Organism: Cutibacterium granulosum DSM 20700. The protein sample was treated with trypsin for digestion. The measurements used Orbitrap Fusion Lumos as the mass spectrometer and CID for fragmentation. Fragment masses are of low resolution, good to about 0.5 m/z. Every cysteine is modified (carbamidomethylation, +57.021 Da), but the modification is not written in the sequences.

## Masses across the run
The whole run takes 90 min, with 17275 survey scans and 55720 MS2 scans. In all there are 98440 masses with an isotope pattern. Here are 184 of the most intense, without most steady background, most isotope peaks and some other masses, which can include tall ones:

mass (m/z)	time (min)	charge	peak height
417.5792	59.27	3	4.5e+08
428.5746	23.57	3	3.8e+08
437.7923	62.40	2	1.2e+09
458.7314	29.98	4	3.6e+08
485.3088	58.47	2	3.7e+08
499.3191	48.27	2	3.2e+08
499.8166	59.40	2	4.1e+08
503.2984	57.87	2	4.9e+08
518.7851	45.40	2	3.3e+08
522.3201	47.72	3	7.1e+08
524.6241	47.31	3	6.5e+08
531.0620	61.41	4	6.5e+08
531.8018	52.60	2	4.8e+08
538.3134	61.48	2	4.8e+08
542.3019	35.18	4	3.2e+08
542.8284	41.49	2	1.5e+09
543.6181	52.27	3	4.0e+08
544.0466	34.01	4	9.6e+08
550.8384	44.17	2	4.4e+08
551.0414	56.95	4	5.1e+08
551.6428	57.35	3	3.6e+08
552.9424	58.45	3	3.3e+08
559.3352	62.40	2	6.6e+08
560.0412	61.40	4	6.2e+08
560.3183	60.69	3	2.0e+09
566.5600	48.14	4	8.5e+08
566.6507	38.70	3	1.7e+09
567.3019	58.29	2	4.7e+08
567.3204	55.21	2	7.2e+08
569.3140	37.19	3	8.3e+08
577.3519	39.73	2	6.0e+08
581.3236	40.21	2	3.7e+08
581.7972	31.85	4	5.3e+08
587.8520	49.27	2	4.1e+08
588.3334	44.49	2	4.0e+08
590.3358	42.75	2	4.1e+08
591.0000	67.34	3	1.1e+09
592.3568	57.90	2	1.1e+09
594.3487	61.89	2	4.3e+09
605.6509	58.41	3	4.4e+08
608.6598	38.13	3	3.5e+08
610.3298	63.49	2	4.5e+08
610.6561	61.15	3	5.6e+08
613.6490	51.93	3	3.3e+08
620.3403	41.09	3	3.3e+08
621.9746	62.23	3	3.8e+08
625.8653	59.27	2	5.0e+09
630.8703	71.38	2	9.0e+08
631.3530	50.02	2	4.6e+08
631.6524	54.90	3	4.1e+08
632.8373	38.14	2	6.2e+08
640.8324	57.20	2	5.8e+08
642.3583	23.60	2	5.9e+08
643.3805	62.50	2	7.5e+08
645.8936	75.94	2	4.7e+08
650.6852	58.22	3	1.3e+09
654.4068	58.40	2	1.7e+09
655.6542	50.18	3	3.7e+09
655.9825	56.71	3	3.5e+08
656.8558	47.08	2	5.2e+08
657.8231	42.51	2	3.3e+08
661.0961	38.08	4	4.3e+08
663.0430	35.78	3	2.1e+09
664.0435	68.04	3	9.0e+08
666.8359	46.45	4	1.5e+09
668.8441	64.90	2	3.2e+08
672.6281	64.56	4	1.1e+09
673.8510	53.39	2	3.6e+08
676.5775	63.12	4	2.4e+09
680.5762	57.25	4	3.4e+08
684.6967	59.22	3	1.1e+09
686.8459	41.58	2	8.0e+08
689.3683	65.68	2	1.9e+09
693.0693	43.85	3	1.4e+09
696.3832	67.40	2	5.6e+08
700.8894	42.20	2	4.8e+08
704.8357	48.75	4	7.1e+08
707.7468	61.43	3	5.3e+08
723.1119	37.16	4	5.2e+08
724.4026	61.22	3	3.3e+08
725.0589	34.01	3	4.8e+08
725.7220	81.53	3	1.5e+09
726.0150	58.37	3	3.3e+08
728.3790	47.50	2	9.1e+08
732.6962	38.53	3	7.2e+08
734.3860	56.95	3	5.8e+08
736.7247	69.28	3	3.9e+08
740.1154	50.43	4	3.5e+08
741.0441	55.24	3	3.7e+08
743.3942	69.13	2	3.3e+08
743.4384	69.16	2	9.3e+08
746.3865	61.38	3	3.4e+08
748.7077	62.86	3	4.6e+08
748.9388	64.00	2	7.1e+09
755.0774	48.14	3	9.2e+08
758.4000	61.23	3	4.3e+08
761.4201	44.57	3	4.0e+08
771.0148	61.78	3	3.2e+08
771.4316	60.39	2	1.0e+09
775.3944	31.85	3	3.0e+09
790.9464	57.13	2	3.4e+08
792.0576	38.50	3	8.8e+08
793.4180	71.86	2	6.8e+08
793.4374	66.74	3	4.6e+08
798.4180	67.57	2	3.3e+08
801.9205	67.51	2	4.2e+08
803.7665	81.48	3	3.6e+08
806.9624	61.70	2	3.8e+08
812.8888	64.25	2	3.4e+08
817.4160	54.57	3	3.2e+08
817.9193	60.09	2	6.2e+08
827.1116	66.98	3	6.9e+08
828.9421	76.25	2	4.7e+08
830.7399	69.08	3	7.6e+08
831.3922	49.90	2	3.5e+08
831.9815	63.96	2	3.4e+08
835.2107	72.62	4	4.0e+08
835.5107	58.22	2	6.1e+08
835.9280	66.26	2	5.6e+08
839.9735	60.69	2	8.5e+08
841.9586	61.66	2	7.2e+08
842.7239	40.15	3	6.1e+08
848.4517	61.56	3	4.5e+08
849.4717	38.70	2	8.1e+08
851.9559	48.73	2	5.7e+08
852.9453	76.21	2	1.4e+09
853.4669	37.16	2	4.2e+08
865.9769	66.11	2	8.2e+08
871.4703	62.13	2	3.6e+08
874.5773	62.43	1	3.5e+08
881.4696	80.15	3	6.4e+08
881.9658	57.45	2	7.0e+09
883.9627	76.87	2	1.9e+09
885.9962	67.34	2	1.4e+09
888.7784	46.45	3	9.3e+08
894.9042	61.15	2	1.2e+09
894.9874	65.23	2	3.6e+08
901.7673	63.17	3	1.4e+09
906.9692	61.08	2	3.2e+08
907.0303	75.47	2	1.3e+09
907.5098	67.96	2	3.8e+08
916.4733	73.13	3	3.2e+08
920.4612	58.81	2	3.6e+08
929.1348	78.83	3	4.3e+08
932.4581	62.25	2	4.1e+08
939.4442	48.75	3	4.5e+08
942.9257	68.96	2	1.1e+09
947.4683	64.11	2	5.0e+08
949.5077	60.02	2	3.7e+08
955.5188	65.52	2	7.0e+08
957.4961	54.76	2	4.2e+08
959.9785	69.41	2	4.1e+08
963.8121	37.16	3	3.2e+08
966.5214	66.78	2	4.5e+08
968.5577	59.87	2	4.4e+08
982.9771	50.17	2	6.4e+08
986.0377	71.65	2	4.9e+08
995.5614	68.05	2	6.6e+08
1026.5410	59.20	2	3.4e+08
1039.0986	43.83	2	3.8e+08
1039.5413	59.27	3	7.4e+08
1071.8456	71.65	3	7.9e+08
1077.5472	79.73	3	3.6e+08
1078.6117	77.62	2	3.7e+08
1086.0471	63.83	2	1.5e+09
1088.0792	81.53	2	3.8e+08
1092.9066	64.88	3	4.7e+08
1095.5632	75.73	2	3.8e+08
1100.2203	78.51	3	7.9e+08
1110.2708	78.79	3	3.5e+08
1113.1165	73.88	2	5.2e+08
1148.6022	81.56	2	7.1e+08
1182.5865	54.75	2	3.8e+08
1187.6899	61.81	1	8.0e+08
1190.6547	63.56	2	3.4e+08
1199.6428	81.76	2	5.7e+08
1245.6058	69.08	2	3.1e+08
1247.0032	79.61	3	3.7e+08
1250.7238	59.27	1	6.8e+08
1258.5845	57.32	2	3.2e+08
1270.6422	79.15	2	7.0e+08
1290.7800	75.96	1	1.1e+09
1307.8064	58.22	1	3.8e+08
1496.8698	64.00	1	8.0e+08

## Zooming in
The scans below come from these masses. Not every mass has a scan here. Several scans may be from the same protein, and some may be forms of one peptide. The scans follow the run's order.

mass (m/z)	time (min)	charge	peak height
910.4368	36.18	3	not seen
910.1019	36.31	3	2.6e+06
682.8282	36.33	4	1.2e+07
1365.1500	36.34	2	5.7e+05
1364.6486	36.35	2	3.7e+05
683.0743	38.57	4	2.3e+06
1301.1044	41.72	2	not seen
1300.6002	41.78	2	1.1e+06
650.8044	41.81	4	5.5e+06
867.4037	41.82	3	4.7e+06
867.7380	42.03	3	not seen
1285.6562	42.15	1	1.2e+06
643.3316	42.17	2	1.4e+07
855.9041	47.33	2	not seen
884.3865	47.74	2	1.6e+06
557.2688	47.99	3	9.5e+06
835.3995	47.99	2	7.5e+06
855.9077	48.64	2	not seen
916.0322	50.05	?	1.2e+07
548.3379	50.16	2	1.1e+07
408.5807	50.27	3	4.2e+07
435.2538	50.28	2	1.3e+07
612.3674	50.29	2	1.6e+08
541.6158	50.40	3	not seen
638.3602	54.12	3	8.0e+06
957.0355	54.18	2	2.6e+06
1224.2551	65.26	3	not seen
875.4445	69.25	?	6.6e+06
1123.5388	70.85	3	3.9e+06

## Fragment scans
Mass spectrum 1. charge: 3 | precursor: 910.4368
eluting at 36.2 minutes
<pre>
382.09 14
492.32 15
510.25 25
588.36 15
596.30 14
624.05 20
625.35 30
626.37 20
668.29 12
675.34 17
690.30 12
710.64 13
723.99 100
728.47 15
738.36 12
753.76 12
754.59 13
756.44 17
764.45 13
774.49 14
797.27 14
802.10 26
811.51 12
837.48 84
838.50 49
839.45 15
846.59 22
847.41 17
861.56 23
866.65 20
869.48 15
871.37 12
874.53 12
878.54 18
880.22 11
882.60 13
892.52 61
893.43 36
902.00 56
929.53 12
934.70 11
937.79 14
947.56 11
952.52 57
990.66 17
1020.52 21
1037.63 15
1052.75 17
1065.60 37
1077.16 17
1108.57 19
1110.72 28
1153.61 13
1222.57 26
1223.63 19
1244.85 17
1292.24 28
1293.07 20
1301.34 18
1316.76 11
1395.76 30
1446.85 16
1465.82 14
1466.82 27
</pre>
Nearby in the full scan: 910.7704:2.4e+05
Interpreted peaks: y4 at 510.25; y5 +D at 625.35; y7 +PD at 837.48; y9 +SL at 1037.63; y10 +A at 1108.57; y11 +N(deam) at 1223.63; y13 +GD at 1395.76; y14 +A at 1466.82; y20(2+) at 1077.16; y23(2+) +GYD at 1244.85; y24(2+) +L at 1301.34; b15(2+) at 811.51; b21(2+) at 1110.72; y4-H2O at 492.32; b12-H2O at 1316.76; y19(2+) or y9-NH3 at 1020.52; b24(2+) or y24-H2O(2+) at 1292.24; y7 iso1 at 838.50
Rank 1: KLGYDIAVEHHAGDN(deam)ASLPDDAYEK (85%) / another sequence or form (15%)

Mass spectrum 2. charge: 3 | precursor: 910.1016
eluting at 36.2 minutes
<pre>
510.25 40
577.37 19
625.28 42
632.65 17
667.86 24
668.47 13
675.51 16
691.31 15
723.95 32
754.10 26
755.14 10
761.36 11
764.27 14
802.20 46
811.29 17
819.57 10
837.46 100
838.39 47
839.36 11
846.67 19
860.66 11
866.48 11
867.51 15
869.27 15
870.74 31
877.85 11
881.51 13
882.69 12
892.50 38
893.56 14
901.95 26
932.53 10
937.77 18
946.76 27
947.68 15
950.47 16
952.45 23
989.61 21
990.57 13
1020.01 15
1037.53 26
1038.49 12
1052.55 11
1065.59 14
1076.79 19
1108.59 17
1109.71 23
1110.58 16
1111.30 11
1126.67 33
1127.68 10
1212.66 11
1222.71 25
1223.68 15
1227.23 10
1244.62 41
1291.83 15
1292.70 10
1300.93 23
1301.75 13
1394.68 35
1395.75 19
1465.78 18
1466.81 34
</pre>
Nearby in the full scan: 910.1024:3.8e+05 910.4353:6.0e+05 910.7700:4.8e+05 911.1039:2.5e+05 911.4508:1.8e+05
Against scan 1, this peptide measures about 1.01 Da lighter. Shared peaks include scan 1's y4, y5, y7, y9, y10, y20(2+) and y24(2+).
Interpreted peaks: y4 at 510.25; y5 +D at 625.28; y7 +PD at 837.46; y8 +L at 950.47; y9 +S at 1037.53; y10 +A at 1108.59; y11 +N at 1222.71; y13 +GD at 1394.68; y14 +A at 1465.78; y15(2+) +H at 802.20; y16(2+) +H at 870.74; y19(2+) +AVE at 1020.01; y20(2+) +I at 1076.79; y24(2+) at 1300.93; b5 at 577.37; b8 +IAV at 860.66; b9 +E at 989.61; b10 +H at 1126.67; b11(2+) +H at 632.65; b12(2+) +A at 667.86; b14(2+) +GD at 754.10; b16(2+) +NA at 846.67; b18(2+) +SL at 946.76; b20(2+) +PD at 1052.55; b23(2+) +DAY at 1227.23; y8-H2O at 932.53; b24(2+) or y24-H2O(2+) at 1291.83; y7 iso1 at 838.39; b9 iso1 at 990.57; y9 iso1 at 1038.49; b10 iso1 at 1127.68; y11 iso1 at 1223.68; y13 iso1 at 1395.75
Rank 1: KLGYDIAVEHHAGDNASLPDDAYEK (99%)

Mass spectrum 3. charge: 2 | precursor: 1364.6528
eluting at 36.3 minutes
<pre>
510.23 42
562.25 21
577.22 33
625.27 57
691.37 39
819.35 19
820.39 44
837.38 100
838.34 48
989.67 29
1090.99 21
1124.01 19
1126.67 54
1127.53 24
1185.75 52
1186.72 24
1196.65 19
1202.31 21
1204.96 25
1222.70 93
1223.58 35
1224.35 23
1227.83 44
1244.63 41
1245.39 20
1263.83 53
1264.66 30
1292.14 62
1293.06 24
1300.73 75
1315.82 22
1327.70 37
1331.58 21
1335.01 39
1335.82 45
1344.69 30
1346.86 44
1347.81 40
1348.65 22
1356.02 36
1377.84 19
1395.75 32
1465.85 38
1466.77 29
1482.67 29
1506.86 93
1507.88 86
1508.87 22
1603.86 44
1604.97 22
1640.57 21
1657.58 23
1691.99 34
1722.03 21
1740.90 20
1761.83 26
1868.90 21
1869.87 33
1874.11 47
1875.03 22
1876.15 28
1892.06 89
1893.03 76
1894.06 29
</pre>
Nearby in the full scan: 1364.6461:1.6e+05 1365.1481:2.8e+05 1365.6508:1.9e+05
The same neutral mass as scan 2, in a different charge state and at about the same time. The peaks in common include scan 2's b9, b10, y4, y5, y7, y11, y14 and y24(2+).
Interpreted peaks: y4 at 510.23; y5 +D at 625.27; y7 +PD at 837.38; y11 at 1222.70; y14 +AGD at 1465.85; y17 +EHH at 1868.90; y24(2+) at 1300.73; b5 at 577.22; b9 at 989.67; b10 +H at 1126.67; b11 +H at 1263.83; b12 +A at 1335.01; b14 +GD at 1506.86; b16 +NA at 1691.99; b18 +SL at 1892.06; y7-H2O at 819.35; y13-NH3 at 1377.84; b17-NH3 at 1761.83; b18-H2O at 1874.11; precursor-H2O(2+) at 1356.02; y7 iso1 at 838.34; b10 iso1 at 1127.53; y11 iso1 at 1223.58; b11 iso1 at 1264.66; y14 iso1 at 1466.77; b14 iso1 at 1507.88; b18 iso1 at 1893.03
Rank 1: KLGYDIAVEHHAGDNASLPDDAYEK (99%)

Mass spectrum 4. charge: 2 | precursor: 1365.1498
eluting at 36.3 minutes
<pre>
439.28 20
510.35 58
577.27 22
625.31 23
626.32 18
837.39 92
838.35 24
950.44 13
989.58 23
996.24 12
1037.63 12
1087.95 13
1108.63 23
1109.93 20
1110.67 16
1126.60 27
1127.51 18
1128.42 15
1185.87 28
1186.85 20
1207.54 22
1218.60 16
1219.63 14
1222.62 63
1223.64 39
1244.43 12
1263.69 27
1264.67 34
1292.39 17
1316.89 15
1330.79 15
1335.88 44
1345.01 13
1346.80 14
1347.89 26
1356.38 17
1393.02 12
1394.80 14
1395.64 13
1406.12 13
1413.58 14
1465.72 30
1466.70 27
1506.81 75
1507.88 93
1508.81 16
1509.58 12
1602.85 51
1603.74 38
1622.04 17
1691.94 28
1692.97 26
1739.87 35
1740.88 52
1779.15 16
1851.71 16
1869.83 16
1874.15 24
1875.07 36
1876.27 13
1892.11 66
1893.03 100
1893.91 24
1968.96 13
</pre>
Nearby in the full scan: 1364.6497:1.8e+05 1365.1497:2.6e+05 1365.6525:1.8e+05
Same neutral mass as scan 1, at another charge and at about the same time. Shared peaks include that scan's b21(2+), y4, y5, y7, y9, y11, y13 and y14.
Interpreted peaks: y3 +YEK at 439.28; y4 +A at 510.35; y5 +D at 625.31; y7 +PD at 837.39; y8 +L at 950.44; y9 +S at 1037.63; y11 +N(deam)A at 1223.64; y13 +GD at 1395.64; y14 +A at 1466.70; y15 +H at 1603.74; y16 +H at 1740.88; y17 +E at 1869.83; y18 +V at 1968.96; b5 at 577.27; b9 at 989.58; b10 +H at 1126.60; b11 +H at 1263.69; b14 +AGD at 1506.81; b18 at 1893.03; b21(2+) +PDD at 1110.67; b18-H2O at 1875.07; b10-H2O or y10 at 1108.63; b24(2+) or y24-H2O(2+) at 1292.39; precursor-H2O(2+) at 1356.38; y7 iso1 at 838.35; b10 iso1 at 1127.51; b18-H2O iso1 at 1876.27; b18 iso1 at 1893.91
Rank 1: KLGYDIAVEHHAGDN(deam)ASLPDDAYEK (80%) / KLGYDIAVEHHAGDNASLPDDAYEK at M+1 (10%)

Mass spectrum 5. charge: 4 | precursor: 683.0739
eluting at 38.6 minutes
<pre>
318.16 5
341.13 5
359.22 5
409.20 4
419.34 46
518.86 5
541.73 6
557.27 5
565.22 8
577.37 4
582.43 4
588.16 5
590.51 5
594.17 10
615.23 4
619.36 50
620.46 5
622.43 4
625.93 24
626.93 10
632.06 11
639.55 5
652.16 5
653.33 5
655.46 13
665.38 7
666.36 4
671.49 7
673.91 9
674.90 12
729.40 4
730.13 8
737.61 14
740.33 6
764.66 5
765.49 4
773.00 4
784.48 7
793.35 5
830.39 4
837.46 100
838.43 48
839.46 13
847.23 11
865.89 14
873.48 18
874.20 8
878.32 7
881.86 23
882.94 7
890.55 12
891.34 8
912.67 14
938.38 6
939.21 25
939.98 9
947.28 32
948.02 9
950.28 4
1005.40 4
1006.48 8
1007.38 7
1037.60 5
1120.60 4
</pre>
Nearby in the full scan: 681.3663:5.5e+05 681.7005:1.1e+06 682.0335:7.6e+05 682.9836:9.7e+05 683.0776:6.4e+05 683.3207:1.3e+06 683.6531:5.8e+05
Relative to scan 2, the neutral mass is about 0.98 Da heavier. The peaks in common include scan 2's b5, y7 and y9.
Interpreted peaks: y6 at 740.33; y7 +P at 837.46; y7(2+) at 419.34; y9 +SL at 1037.60; b5 at 577.37; b16(2+) at 847.23; b17(2+) +S at 890.55; b17(3+) at 594.17; b18(2+) +L at 947.28; b17-NH3(2+) or b17-H2O(2+) at 881.86; y7 iso1 at 838.43
Rank 1: KLGYDIAVEHHAGDN(deam)ASLPDDAYEK (70%) / another sequence or form (30%)

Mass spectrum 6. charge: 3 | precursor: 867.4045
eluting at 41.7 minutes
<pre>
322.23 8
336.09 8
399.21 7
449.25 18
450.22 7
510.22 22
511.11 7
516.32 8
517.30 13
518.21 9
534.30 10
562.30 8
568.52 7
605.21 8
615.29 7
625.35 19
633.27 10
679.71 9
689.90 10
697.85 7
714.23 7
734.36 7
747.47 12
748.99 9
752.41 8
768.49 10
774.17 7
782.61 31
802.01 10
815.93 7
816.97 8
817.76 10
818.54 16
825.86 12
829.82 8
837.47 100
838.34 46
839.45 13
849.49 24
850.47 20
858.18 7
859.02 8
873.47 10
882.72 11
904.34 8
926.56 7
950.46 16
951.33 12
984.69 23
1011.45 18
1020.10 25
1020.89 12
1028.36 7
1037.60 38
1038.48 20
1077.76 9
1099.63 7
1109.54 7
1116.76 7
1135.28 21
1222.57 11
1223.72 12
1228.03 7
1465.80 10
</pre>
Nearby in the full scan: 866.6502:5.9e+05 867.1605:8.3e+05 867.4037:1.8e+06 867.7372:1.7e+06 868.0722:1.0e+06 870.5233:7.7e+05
Relative to scan 2, the neutral mass is about 128.09 Da lighter. Shared peaks include scan 2's y5, y7, y8, y9, y11, y14, y15(2+) and y19(2+). Moved by the same mass, divided by the ion's charge: scan 2's b5 to 449.25 (b4 here), b11(2+) to 568.52 (b10(2+) here), b14(2+) to 689.90 (b13(2+) here), b16(2+) to 782.61 (b15(2+) here), b18(2+) to 882.72 (b17(2+) here).
Interpreted peaks: y4 at 510.22; y5 +D at 625.35; y7 +PD at 837.47; y8 +L at 950.46; y9 +S at 1037.60; y11 +NA at 1222.57; y13(2+) +GD at 697.85; y14 +A at 1465.80; y15(2+) +H at 802.01; y18(2+) +VEH at 984.69; y19(2+) +A at 1020.10; y23(3+) at 829.82; b4 at 449.25; b5 +I at 562.30; b6 +A at 633.27; b10(2+) at 568.52; b13(2+) +AGD at 689.90; b15(2+) +NA at 782.61; b16(2+) +S at 825.86; b17(2+) +L at 882.72; b23(2+) at 1228.03; b16-H2O(2+) at 816.97; b17-H2O(2+) at 873.47; a5 at 534.30; b4 iso1 at 450.22; y4 iso1 at 511.11; y7 iso1 at 838.34; y8 iso1 at 951.33; y9 iso1 at 1038.48
Rank 1: LGYDIAVEHHAGDNASLPDDAYEK (99%)

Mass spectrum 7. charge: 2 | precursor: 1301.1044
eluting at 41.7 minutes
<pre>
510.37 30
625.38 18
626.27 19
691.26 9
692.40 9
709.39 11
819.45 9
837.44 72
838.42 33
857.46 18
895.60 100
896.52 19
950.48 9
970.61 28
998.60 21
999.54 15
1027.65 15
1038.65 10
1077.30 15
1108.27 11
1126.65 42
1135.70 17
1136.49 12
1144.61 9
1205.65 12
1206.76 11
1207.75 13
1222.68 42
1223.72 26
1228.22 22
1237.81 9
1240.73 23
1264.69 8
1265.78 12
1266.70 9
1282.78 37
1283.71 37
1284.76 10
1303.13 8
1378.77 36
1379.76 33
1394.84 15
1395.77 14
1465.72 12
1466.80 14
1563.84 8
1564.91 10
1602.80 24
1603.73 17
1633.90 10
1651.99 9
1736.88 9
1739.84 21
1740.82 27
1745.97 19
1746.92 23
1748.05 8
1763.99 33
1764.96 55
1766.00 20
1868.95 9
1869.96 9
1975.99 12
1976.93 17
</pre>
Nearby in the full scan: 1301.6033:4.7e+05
Interpreted peaks: y4 at 510.37; y5 +D at 625.38; y7 +PD at 837.44; y8 +L at 950.48; y11 +NAS at 1222.68; y13 +GD at 1394.84; y14 +A at 1465.72; y15 +H at 1602.80; y16 +H at 1739.84; y17 +E at 1868.95; b9 at 998.60; b10 +H at 1135.70; b13 +AGD at 1378.77; b15 +NA at 1563.84; b17 +SL at 1763.99; b19 +PD at 1975.99; y7-H2O at 819.45; y11-NH3 at 1205.65; b16-NH3 at 1633.90; b17-H2O at 1745.97; b17-NH3 at 1746.92; a9 at 970.61; y7 iso1 at 838.42; b9 iso1 at 999.54; y11 iso1 at 1223.72; b13 iso1 at 1379.76; y13 iso1 at 1395.77; y15 iso1 at 1603.73; y16 iso1 at 1740.82; b17-NH3 iso1 at 1748.05; y17 iso1 at 1869.96; b19 iso1 at 1976.93
Rank 1: LGYDIAVEHHAGDNASLPDDAYEK at M+1 (85%) / LGYDIAVEHHAGDN(deam)ASLPDDAYEK (15%)

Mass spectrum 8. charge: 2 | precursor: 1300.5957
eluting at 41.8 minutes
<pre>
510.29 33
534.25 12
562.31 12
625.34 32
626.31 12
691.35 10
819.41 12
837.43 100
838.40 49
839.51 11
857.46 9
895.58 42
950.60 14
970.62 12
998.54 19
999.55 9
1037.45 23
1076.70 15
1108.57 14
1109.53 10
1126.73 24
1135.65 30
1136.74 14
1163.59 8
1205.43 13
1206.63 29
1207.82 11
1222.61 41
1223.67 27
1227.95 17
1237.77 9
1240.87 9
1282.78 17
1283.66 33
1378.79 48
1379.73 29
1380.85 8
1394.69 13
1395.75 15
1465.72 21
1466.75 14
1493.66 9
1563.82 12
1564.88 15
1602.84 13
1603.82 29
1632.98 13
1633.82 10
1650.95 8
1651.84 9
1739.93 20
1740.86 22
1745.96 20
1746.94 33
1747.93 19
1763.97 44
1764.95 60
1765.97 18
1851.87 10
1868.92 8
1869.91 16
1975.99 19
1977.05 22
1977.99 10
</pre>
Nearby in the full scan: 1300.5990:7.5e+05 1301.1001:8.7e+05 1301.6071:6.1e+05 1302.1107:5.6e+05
The same neutral mass as scan 6, in a different charge state and at about the same time. The peaks in common include that scan's b5, y4, y5, y7, y8, y9, y11 and y14.
Interpreted peaks: y4 at 510.29; y5 +D at 625.34; y7 +PD at 837.43; y8 +L at 950.60; y9 +S at 1037.45; y10 +A at 1108.57; y11 +N at 1222.61; y13 +GD at 1394.69; y14 +A at 1465.72; y15 +H at 1602.84; y16 +H at 1739.93; y17 +E at 1868.92; y20(2+) +IAV at 1076.70; b5 at 562.31; b9 at 998.54; b10 +H at 1135.65; b11 +A at 1206.63; b13 +GD at 1378.79; b15 +NA at 1563.82; b16 +S at 1650.95; b17 +L at 1763.97; b19 +PD at 1975.99; y7-H2O at 819.41; y17-NH3 at 1851.87; b17-H2O at 1745.96; b17-NH3 at 1746.94; a9 at 970.62; y5 iso1 at 626.31; y7 iso1 at 838.40; b9 iso1 at 999.55; y10 iso1 at 1109.53; b10 iso1 at 1136.74; b11 iso1 at 1207.82; y11 iso1 at 1223.67; b13 iso1 at 1379.73; y14 iso1 at 1466.75; b16 iso1 at 1651.84; y16 iso1 at 1740.86; b17-NH3 iso1 at 1747.93; b17 iso1 at 1764.95; b19 iso1 at 1977.05
Rank 1: LGYDIAVEHHAGDNASLPDDAYEK (99%)

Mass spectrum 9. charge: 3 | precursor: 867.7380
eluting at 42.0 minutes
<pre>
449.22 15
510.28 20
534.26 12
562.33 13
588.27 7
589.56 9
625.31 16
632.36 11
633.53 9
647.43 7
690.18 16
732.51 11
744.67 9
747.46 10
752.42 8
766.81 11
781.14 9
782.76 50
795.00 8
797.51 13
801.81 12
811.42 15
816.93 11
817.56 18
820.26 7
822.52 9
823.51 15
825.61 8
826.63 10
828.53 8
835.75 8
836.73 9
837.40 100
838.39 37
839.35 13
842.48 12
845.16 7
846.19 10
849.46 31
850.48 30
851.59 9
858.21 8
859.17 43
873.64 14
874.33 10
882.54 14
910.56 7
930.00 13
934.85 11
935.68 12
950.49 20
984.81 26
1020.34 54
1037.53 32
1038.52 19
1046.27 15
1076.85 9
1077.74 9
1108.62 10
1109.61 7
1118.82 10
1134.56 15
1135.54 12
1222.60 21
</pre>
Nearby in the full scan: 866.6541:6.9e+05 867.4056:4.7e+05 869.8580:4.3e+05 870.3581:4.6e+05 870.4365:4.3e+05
Interpreted peaks: y4 at 510.28; y5 +D at 625.31; y7 +PD at 837.40; y8 +L at 950.49; y9 +S at 1037.53; y10 +A at 1108.62; y11 +N at 1222.60; y15(2+) at 801.81; y17(2+) +EH at 934.85; y18(2+) +V at 984.81; y19(2+) +A at 1020.34; y20(2+) +I at 1076.85; b4 at 449.22; b5 +I at 562.33; b7 +AV at 732.51; b12(2+) at 632.36; b13(2+) +D at 690.18; b15(2+) +NA at 782.76; b17(2+) +SL at 882.54; b20(2+) +PDD at 1046.27; b16-H2O(2+) at 816.93; b17-H2O(2+) at 873.64; y7 iso1 at 838.39; y9 iso1 at 1038.52; y10 iso1 at 1109.61
Rank 1: LGYDIAVEHHAGDNASLPDDAYEK at M+1 (95%) / LGYDIAVEHHAGDN(deam)ASLPDDAYEK (5%)

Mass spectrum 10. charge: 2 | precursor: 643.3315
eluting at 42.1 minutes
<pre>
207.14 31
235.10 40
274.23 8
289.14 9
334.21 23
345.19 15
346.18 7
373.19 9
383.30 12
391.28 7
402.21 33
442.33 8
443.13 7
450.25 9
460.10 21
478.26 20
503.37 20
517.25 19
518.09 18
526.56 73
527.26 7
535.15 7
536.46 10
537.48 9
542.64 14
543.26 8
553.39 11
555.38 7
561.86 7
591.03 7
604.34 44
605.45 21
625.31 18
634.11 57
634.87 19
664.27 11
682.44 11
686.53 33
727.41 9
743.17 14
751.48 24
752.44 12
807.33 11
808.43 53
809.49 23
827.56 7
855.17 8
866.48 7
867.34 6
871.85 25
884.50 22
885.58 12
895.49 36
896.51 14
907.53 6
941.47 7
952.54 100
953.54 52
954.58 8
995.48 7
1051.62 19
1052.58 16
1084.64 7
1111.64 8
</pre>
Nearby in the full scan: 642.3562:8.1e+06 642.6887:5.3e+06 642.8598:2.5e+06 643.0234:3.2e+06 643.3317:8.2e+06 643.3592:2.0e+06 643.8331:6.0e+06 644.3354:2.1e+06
Interpreted peaks: y2 +VR at 274.23; y3 +A at 345.19; y4 +G at 402.21; y5 +T at 503.37; y6 +T at 604.34; y7 +F at 751.48; y8 +G at 808.43; y9 +S at 895.49; y10 +G at 952.54; y11 +V at 1051.62; y11(2+) at 526.56; b2 +SF at 235.10; b3 +V at 334.21; b4 +G at 391.28; b5 +S at 478.26; b6 +G at 535.15; b7 +F at 682.44; b9 +TT at 884.50; b10 +G at 941.47; b12 +AV at 1111.64; y12-H2O(2+) at 591.03; b4-H2O at 373.19; b6-H2O at 517.25; b7-H2O at 664.27; b9-H2O at 866.48; b11-NH3 at 995.48; a2 at 207.14; a5 at 450.25; precursor-H2O(2+) at 634.11; y6 iso1 at 605.45; y7 iso1 at 752.44; y8 iso1 at 809.49; b9 iso1 at 885.58; y9 iso1 at 896.51; y10 iso1 at 953.54; y11 iso1 at 1052.58
Rank 1: SFVGSGFTTGAVR (99%)

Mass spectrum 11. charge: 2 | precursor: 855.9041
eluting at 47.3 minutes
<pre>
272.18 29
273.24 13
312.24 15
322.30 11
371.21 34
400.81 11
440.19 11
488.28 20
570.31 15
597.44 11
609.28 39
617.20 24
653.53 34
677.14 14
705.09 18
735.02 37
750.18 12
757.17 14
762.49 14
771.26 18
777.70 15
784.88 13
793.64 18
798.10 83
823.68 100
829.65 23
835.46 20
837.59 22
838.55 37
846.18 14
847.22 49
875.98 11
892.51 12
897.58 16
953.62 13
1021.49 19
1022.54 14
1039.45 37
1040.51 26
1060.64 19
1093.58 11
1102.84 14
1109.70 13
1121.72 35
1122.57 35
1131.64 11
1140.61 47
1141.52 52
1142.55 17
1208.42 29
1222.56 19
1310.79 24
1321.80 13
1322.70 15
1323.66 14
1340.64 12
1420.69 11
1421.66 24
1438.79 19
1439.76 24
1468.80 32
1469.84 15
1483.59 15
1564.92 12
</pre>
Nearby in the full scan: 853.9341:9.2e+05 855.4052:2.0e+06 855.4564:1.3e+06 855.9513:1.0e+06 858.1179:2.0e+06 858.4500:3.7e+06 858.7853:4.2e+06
Interpreted peaks: y2 +PR at 272.18; y3 +V at 371.21; y5 +DM at 617.20; y7 +SM at 835.46; y9 +GM(ox) at 1039.45; y10 +T at 1140.61; y12 +GI at 1310.79; y14 +SA at 1468.80; y14(2+) at 735.02; b6 at 570.31; b11 at 1093.58; b12 +D at 1208.42; b14 +MV at 1438.79; y9-H2O at 1021.49; b3-NH3 at 312.24; b5-NH3 at 440.19; b7-H2O at 653.53; b13-NH3 at 1322.70; b14-H2O at 1420.69; b14-NH3 at 1421.66; precursor-NH3(2+) at 847.22; y9-H2O iso1 at 1022.54; y9 iso1 at 1040.51; b13-NH3 iso1 at 1323.66; y14 iso1 at 1469.84
Rank 1: LQSAGITGM(ox)SMDMVPR at M+1 (98%)

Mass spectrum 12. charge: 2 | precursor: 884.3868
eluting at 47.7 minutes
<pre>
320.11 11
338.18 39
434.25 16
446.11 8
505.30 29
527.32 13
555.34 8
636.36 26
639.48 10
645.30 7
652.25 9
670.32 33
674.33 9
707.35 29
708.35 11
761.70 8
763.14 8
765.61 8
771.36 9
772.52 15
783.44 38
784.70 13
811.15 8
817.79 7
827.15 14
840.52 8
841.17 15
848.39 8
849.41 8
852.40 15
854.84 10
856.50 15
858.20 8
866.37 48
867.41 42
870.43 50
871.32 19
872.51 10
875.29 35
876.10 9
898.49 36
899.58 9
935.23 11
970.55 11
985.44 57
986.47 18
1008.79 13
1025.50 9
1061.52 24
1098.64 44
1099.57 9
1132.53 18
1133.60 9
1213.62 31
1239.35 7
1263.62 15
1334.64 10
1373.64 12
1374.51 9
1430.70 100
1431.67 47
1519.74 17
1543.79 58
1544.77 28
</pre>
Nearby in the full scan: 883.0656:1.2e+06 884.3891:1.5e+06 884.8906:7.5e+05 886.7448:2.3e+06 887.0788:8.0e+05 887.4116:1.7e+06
Interpreted peaks: y3 +QMR at 434.25; y4 +A at 505.30; y5 +M at 636.36; y6 +A at 707.35; y7 +Y at 870.43; y8 +D at 985.44; y9 +I at 1098.64; y10 +D at 1213.62; y11 +C at 1373.64; y12 +G at 1430.70; y13 +I at 1543.79; y13(2+) at 772.52; y14(2+) +H at 841.17; b3 +SHI at 338.18; b5 +GC at 555.34; b6 +D at 670.32; b7 +I at 783.44; b8 +D at 898.49; b9 +Y at 1061.52; b10 +A at 1132.53; b11 +M at 1263.62; b12 +A at 1334.64; y7-H2O at 852.40; b6-H2O at 652.25; a5 at 527.32; precursor-H2O(2+) at 875.29; y6 iso1 at 708.35; y7 iso1 at 871.32; b8 iso1 at 899.58; y8 iso1 at 986.47; y9 iso1 at 1099.57; b10 iso1 at 1133.60; y11 iso1 at 1374.51; y12 iso1 at 1431.67; y13 iso1 at 1544.77
Rank 1: SHIGCDIDYAMAQMR (99%)

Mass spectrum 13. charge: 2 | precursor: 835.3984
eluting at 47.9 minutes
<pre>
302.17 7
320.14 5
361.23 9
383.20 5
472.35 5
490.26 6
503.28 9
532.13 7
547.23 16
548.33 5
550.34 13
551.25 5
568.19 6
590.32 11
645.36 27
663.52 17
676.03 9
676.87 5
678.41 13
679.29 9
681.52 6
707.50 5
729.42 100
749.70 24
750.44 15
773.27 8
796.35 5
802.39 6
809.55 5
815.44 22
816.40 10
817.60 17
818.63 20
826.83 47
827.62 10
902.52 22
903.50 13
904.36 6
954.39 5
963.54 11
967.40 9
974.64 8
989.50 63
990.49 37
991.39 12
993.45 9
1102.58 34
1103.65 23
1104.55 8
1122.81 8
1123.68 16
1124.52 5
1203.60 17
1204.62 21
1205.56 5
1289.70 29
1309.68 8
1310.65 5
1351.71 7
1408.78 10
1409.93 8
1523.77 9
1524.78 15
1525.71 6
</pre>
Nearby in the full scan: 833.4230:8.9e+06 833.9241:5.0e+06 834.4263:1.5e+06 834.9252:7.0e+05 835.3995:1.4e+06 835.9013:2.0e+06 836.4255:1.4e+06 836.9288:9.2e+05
Interpreted peaks: y3 +VDK at 361.23; y4 +E at 490.26; y5 +G at 547.23; y6 +M at 678.41; y7 +H at 815.44; y8 +S at 902.52; y9 +S at 989.50; y10 +I at 1102.58; y11 +T at 1203.60; y12(2+) +F at 676.03; y13(2+) +F at 749.70; b3 +ATF at 320.14; b5 +FT at 568.19; b6 +I at 681.52; b10 at 1123.68; b12 +GE at 1309.68; b13 +V at 1408.78; b14 +D at 1523.77; y4-H2O at 472.35; b3-H2O at 302.17; b5-H2O at 550.34; b6-H2O at 663.52; b7-H2O at 750.44; precursor-H2O(2+) at 826.83; y5 iso1 at 548.33; b5-H2O iso1 at 551.25; y7 iso1 at 816.40; y8 iso1 at 903.50; y9 iso1 at 990.49; y10 iso1 at 1103.65; b10 iso1 at 1124.52; b12 iso1 at 1310.65; b13 iso1 at 1409.93
Rank 1: ATFFTISSHMGEVDK (99%)

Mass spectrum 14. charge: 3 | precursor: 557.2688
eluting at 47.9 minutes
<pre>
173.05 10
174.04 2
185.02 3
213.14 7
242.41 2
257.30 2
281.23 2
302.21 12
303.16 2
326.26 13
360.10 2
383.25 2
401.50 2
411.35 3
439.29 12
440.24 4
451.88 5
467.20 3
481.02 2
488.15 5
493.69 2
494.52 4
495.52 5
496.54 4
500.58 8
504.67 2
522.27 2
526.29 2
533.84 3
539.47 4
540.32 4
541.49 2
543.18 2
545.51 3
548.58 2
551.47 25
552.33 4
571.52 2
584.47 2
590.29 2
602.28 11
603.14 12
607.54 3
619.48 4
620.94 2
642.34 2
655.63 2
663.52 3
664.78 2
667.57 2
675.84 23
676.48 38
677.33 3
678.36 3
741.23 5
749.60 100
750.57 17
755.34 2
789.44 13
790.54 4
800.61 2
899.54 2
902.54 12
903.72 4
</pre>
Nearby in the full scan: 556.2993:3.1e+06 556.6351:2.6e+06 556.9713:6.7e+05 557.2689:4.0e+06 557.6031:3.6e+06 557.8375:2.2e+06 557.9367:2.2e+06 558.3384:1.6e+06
Same neutral mass as scan 13, at another charge and at about the same time. Recurring here: scan 13's y8, y12(2+) and y13(2+).
Interpreted peaks: y8 at 902.54; y8(2+) at 451.88; y9(2+) +S at 495.52; y11(2+) +TI at 602.28; y12(2+) +F at 675.84; y13(2+) +F at 749.60; b2 +AT at 173.05; b4 +FF at 467.20; b3-H2O at 302.21; a4 at 439.29; precursor-H2O(3+) at 551.47; y8 iso1 at 903.72
Rank 1: ATFFTISSHMGEVDK (99%)

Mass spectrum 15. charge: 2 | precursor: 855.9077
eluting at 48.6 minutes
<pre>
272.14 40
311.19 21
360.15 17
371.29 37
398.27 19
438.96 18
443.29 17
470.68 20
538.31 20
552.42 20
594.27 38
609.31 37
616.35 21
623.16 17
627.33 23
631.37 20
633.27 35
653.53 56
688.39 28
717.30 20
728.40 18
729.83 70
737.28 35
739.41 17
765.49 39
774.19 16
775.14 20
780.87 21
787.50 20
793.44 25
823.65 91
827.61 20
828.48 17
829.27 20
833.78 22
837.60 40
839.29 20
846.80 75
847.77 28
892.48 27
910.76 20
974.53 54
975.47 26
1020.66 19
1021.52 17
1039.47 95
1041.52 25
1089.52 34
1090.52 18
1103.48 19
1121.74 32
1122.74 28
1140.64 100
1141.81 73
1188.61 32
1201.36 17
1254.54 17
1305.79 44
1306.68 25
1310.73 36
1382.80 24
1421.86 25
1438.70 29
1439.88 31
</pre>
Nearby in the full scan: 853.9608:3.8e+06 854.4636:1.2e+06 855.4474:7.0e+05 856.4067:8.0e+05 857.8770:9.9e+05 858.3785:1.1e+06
Interpreted peaks: y2 +PR at 272.14; y3 +V at 371.29; y5 +DM(ox) at 633.27; y9 at 1039.47; y10 +T at 1140.64; y11(2+) +I at 627.33; y12 +G at 1310.73; b8 at 728.40; b14 at 1438.70; y5-NH3 at 616.35; b3-H2O at 311.19; b6-H2O at 552.42; b7-H2O at 653.53; precursor-H2O(2+) at 846.80; y10 iso1 at 1141.81; b14 iso1 at 1439.88
Rank 1: LQSAGITGMSMDM(ox)VPR at M+1 (70%) / LQSAGITGM(ox)SMDMVPR at M+1 (15%) / LQSAGITGMSM(ox)DMVPR at M+1 (15%)

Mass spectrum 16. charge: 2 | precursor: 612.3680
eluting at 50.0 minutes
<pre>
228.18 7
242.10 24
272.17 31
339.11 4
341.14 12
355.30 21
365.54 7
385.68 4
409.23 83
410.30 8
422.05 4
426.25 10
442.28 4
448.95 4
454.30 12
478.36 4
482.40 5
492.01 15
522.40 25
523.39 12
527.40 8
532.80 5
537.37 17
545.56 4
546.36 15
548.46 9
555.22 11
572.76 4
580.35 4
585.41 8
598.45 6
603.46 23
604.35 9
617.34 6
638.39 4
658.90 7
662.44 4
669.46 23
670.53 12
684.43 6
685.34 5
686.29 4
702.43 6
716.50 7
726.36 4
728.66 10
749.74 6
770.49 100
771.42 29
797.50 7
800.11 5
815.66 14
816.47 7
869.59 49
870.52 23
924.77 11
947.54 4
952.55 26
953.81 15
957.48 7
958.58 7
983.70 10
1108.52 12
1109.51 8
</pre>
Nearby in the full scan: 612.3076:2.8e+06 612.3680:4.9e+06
Interpreted peaks: y2 +PR at 272.17; y3 +H at 409.23; y4 +L at 522.40; y5 +F at 669.46; y6 +T at 770.49; y7 +V at 869.59; y8(2+) +L at 492.01; y9(2+) +I at 548.46; b3 +GAI at 242.10; b4 +L at 355.30; b5 +V at 454.30; b7 +TF at 702.43; b8 +L at 815.66; b9 +H at 952.55; b6-H2O at 537.37; b7-H2O at 684.43; b8-H2O at 797.50; a6 at 527.40; y7-H2O(2+) or a5 at 426.25; precursor-H2O(2+) at 603.46; y3 iso1 at 410.30; y5 iso1 at 670.53; y6 iso1 at 771.42; b8 iso1 at 816.47; y7 iso1 at 870.52
Rank 1: GAILVTFLHPR (99%)

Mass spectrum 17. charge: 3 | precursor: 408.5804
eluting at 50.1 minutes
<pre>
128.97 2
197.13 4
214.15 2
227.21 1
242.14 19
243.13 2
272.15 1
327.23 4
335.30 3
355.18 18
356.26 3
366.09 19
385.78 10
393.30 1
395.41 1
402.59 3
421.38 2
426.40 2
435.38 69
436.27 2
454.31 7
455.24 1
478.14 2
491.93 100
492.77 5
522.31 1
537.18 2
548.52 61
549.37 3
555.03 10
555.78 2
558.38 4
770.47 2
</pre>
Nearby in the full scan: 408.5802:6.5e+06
The same neutral mass as scan 16, in a different charge state and at about the same time. The peaks in common include that scan's b3, b4, b5, y6, y8(2+) and y9(2+).
Interpreted peaks: y5(2+) at 335.30; y6 +T at 770.47; y6(2+) at 385.78; y7(2+) +V at 435.38; y8(2+) +L at 491.93; y9(2+) +I at 548.52; y9(3+) at 366.09; b2 +GA at 128.97; b3 +I at 242.14; b4 +L at 355.18; b5 +V at 454.31; a3 at 214.15; precursor-H2O(3+) at 402.59; b4 iso1 at 356.26; b5 iso1 at 455.24
Rank 1: GAILVTFLHPR (99%)

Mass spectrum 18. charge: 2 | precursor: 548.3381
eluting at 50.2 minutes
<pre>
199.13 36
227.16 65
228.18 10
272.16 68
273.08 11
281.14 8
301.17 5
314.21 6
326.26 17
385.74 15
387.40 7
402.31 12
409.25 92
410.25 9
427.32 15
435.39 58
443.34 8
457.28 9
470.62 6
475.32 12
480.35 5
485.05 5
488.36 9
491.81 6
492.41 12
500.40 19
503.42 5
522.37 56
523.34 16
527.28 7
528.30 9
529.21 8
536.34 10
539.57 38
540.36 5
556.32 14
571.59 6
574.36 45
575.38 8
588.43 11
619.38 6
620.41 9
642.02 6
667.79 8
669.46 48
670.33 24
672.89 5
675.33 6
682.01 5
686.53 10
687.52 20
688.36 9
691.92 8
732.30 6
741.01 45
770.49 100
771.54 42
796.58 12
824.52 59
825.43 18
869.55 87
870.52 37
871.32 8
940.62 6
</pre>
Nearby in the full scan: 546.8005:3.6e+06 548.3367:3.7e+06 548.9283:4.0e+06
Relative to scan 17, the neutral mass is about 128.06 Da lighter. The peaks in common include that scan's y6, y6(2+), y7(2+) and y8(2+). Moved by the same mass: scan 17's b4 to 227.16 (b2 here), b5 to 326.26 (b3 here).
Interpreted peaks: y2 +PR at 272.16; y3 +H at 409.25; y4 +L at 522.37; y5 +F at 669.46; y6 +T at 770.49; y6(2+) at 385.74; y7 +V at 869.55; y7(2+) at 435.39; y8(2+) +L at 491.81; b2 +IL at 227.16; b3 +V at 326.26; b4 +T at 427.32; b5 +F at 574.36; b6 +L at 687.52; b7 +H at 824.52; b5-H2O at 556.32; a2 at 199.13; a7 at 796.58; precursor-H2O(2+) at 539.57; y3 iso1 at 410.25; y4 iso1 at 523.34; b5 iso1 at 575.38; y5 iso1 at 670.33; b6 iso1 at 688.36; y6 iso1 at 771.54; b7 iso1 at 825.43; y7 iso1 at 870.52
Rank 1: ILVTFLHPR (99%)

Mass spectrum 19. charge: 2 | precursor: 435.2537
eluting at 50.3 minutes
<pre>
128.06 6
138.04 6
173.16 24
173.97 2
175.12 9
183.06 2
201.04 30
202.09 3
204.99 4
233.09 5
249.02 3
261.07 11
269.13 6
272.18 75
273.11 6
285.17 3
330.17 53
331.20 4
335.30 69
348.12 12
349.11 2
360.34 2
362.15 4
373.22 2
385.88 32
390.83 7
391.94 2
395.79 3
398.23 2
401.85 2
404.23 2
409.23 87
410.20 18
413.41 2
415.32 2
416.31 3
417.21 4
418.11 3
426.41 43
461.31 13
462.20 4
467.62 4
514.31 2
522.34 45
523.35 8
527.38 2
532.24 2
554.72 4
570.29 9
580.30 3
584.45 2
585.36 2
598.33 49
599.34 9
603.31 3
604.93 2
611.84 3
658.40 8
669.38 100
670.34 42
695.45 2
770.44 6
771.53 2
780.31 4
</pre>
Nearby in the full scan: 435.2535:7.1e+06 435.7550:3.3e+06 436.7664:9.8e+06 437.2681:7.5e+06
Against scan 18, the neutral mass is about 226.17 Da lighter. Recurring here: that scan's y2, y3, y4, y5, y6 and y6(2+). Moved by the same mass: that scan's b4 to 201.04 (b2 here), b5 to 348.12 (b3 here), b6 to 461.31 (b4 here), b7 to 598.33 (b5 here).
Interpreted peaks: y1 +R at 175.12; y2 +P at 272.18; y3 +H at 409.23; y4 +L at 522.34; y5 +F at 669.38; y5(2+) at 335.30; y6 +T at 770.44; y6(2+) at 385.88; b2 +VT at 201.04; b3 +F at 348.12; b4 +L at 461.31; b5 +H at 598.33; b2-H2O at 183.06; b3-H2O at 330.17; b5-H2O at 580.30; a2 at 173.16; a5 at 570.29; precursor-H2O(2+) at 426.41; y3 iso1 at 410.20; b4 iso1 at 462.20; y4 iso1 at 523.35; b5 iso1 at 599.34; y5 iso1 at 670.34; y6 iso1 at 771.53
Rank 1: VTFLHPR (99%)

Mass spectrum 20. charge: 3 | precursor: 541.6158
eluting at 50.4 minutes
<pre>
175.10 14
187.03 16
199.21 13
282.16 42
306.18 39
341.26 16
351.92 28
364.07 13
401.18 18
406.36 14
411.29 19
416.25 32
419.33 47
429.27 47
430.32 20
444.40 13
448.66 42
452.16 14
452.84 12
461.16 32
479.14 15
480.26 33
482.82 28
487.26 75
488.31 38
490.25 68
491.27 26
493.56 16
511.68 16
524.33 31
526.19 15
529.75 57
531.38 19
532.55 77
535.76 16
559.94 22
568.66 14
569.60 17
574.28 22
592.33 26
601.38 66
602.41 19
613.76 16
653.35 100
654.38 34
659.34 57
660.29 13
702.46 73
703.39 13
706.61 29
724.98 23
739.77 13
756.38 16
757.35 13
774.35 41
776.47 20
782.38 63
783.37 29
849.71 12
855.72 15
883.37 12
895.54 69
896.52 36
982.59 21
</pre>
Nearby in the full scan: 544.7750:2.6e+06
Interpreted peaks: y1 +R at 175.10; y4 +PSQ at 487.26; y6 +DG at 659.34; y7 +D at 774.35; y8(2+) +F at 461.16; y9(2+) +T at 511.68; b3 +RIA at 341.26; b5 +FL at 601.38; b6 +T at 702.46; b6(2+) at 351.92; b8(2+) +FD at 482.82; y7-H2O at 756.38; b9-H2O(2+) at 531.38; b10-H2O(2+) or y10-NH3(2+) at 559.94; b10(2+) or y10(2+) at 568.66; b13(2+) or y13-H2O(2+) at 724.98; precursor-H2O(3+) at 535.76; b5 iso1 at 602.41; y6 iso1 at 660.29; b6 iso1 at 703.39
Rank 1: RIAFLTFDDGPSQR (99%)

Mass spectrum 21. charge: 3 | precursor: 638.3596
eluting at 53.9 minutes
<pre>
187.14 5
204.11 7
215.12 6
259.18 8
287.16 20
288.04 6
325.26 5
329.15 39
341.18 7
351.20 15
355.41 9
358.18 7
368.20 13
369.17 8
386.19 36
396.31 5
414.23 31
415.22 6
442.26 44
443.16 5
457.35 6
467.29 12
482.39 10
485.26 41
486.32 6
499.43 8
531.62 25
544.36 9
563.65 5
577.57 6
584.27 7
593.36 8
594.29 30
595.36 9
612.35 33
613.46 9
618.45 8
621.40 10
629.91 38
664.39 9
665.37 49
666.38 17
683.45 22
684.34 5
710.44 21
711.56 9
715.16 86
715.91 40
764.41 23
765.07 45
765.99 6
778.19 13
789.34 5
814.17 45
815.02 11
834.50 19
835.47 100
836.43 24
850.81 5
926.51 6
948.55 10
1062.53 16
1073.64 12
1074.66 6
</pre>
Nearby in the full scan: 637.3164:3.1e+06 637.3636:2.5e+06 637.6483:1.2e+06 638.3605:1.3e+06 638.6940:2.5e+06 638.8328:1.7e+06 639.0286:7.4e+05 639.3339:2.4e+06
Interpreted peaks: y2 +GK at 204.11; y3 +H at 341.18; y7 at 710.44; y14(2+) at 715.16; y15(2+) +V at 764.41; y16(2+) +V at 814.17; b4 at 287.16; b5 +V at 386.19; b6 +V at 485.26; y2-NH3 at 187.14; b5-H2O at 368.20; b6-H2O at 467.29; b13-H2O(2+) at 593.36; b17-H2O(2+) at 778.19; a4 at 259.18; a5 at 358.18; a6 at 457.35; b6 iso1 at 486.32; y7 iso1 at 711.56
Rank 1: ASGAVVPNLPALIPGTNHGK (90%)

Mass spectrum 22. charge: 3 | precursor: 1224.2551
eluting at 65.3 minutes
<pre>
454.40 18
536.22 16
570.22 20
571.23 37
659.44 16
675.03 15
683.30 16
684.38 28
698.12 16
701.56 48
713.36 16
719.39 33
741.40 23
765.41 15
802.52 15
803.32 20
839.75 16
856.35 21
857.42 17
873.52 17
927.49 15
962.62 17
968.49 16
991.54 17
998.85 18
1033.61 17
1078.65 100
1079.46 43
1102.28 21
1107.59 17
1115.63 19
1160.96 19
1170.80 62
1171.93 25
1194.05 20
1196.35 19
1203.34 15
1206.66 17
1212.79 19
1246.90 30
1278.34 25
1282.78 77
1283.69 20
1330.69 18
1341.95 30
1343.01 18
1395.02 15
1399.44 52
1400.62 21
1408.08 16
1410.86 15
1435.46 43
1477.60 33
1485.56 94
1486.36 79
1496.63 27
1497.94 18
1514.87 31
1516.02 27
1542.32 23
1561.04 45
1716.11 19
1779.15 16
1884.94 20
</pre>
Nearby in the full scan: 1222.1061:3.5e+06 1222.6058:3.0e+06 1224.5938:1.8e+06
Interpreted peaks: none
Rank 1: not identified

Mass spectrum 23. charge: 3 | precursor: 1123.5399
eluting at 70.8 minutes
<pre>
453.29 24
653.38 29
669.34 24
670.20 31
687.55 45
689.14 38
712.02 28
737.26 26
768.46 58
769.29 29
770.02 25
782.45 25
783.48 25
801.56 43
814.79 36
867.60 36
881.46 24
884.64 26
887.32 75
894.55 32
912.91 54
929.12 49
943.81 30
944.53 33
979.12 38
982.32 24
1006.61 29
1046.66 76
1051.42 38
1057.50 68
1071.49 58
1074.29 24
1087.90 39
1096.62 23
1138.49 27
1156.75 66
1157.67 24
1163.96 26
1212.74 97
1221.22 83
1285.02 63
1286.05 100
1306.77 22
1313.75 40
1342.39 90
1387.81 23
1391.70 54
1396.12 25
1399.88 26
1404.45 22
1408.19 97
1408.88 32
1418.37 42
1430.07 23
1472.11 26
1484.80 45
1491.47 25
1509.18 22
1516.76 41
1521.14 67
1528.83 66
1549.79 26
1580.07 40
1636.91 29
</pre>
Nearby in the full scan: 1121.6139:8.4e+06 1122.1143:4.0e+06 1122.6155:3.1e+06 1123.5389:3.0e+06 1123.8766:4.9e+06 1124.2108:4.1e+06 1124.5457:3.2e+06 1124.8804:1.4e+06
Interpreted peaks: y6 at 768.46; y8 +YD at 1046.66; y14(2+) at 887.32; y15(2+) +I at 943.81; y16(2+) +A at 979.12; y16(3+) at 653.38; y18(2+) +AL at 1071.49; y20(2+) +GN at 1156.75; y22(2+) +EQ at 1285.02; b6 at 687.55; b9 +LEQ at 1057.50; b16(2+) at 867.60; b26(2+) at 1521.14; b6-H2O at 669.34; b7-H2O at 782.45; b7-NH3 at 783.48; b10-H2O at 1096.62; y6 iso1 at 769.29
Rank 1: SLLNQMLEQGNALAIHSYSHDYDYLYPGR (90%)

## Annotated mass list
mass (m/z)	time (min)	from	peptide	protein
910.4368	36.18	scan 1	KLGYDIAVEHHAGDN(deam)ASLPDDAYEK	NAD(P) transhydrogenase subunit alpha (A0A9X5LT28)
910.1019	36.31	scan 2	KLGYDIAVEHHAGDNASLPDDAYEK	NAD(P) transhydrogenase subunit alpha (A0A9X5LT28)
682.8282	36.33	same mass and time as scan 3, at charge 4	KLGYDIAVEHHAGDNASLPDDAYEK	NAD(P) transhydrogenase subunit alpha (A0A9X5LT28)
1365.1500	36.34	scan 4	KLGYDIAVEHHAGDN(deam)ASLPDDAYEK (uncertain)	NAD(P) transhydrogenase subunit alpha (A0A9X5LT28)
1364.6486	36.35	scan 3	KLGYDIAVEHHAGDNASLPDDAYEK	NAD(P) transhydrogenase subunit alpha (A0A9X5LT28)
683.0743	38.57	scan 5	KLGYDIAVEHHAGDN(deam)ASLPDDAYEK (uncertain)	NAD(P) transhydrogenase subunit alpha (A0A9X5LT28), if the peptide is right
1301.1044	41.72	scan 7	LGYDIAVEHHAGDNASLPDDAYEK at M+1	NAD(P) transhydrogenase subunit alpha (A0A9X5LT28)
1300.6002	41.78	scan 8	LGYDIAVEHHAGDNASLPDDAYEK	NAD(P) transhydrogenase subunit alpha (A0A9X5LT28)
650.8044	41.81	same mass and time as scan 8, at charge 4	LGYDIAVEHHAGDNASLPDDAYEK	NAD(P) transhydrogenase subunit alpha (A0A9X5LT28)
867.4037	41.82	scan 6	LGYDIAVEHHAGDNASLPDDAYEK	NAD(P) transhydrogenase subunit alpha (A0A9X5LT28)
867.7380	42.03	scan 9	LGYDIAVEHHAGDNASLPDDAYEK at M+1	NAD(P) transhydrogenase subunit alpha (A0A9X5LT28)
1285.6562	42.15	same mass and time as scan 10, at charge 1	SFVGSGFTTGAVR	Polysaccharide deacetylase (U1FBL2)
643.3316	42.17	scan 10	SFVGSGFTTGAVR	Polysaccharide deacetylase (U1FBL2)
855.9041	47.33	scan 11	LQSAGITGM(ox)SMDMVPR at M+1	NAD(P) transhydrogenase subunit alpha (A0A9X5LT28)
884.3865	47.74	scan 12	SHIGCDIDYAMAQMR	Polysaccharide deacetylase (U1FBL2)
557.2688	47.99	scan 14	ATFFTISSHMGEVDK	Polysaccharide deacetylase (U1FBL2)
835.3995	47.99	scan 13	ATFFTISSHMGEVDK	Polysaccharide deacetylase (U1FBL2)
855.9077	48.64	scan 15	LQSAGITGMSMDM(ox)VPR at M+1 (site uncertain)	NAD(P) transhydrogenase subunit alpha (A0A9X5LT28)
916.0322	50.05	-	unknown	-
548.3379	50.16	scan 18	ILVTFLHPR	NAD(P) transhydrogenase subunit alpha (A0A9X5LT28)
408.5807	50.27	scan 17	GAILVTFLHPR	NAD(P) transhydrogenase subunit alpha (A0A9X5LT28)
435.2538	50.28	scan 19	VTFLHPR	NAD(P) transhydrogenase subunit alpha (A0A9X5LT28)
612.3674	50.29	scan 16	GAILVTFLHPR	NAD(P) transhydrogenase subunit alpha (A0A9X5LT28)
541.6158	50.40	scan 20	RIAFLTFDDGPSQR	Polysaccharide deacetylase (U1FBL2)
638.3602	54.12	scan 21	ASGAVVPNLPALIPGTNHGK	Polysaccharide deacetylase (U1FBL2)
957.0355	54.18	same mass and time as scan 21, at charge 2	ASGAVVPNLPALIPGTNHGK	Polysaccharide deacetylase (U1FBL2)
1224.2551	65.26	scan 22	unknown	-
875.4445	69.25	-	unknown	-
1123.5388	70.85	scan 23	SLLNQMLEQGNALAIHSYSHDYDYLYPGR	Polysaccharide deacetylase (U1FBL2)

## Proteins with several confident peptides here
- Scans 1, 2, 3, 4, 6, 7, 8, 9, 11, 15, 16, 17, 18 and 19: 6 peptides of NAD(P) transhydrogenase subunit alpha (L860_08065, A0A9X5LT28). These scans cover residues 28-52, 86-96 and 105-120 of its 515 residues. Scan 5 may belong here too.
- Scans 10, 12, 13, 14, 20, 21 and 23: 6 peptides of Polysaccharide deacetylase (H641_04628, U1FBL2). These scans cover residues 138-157, 184-197, 212-255 and 260-287 of its 385 residues.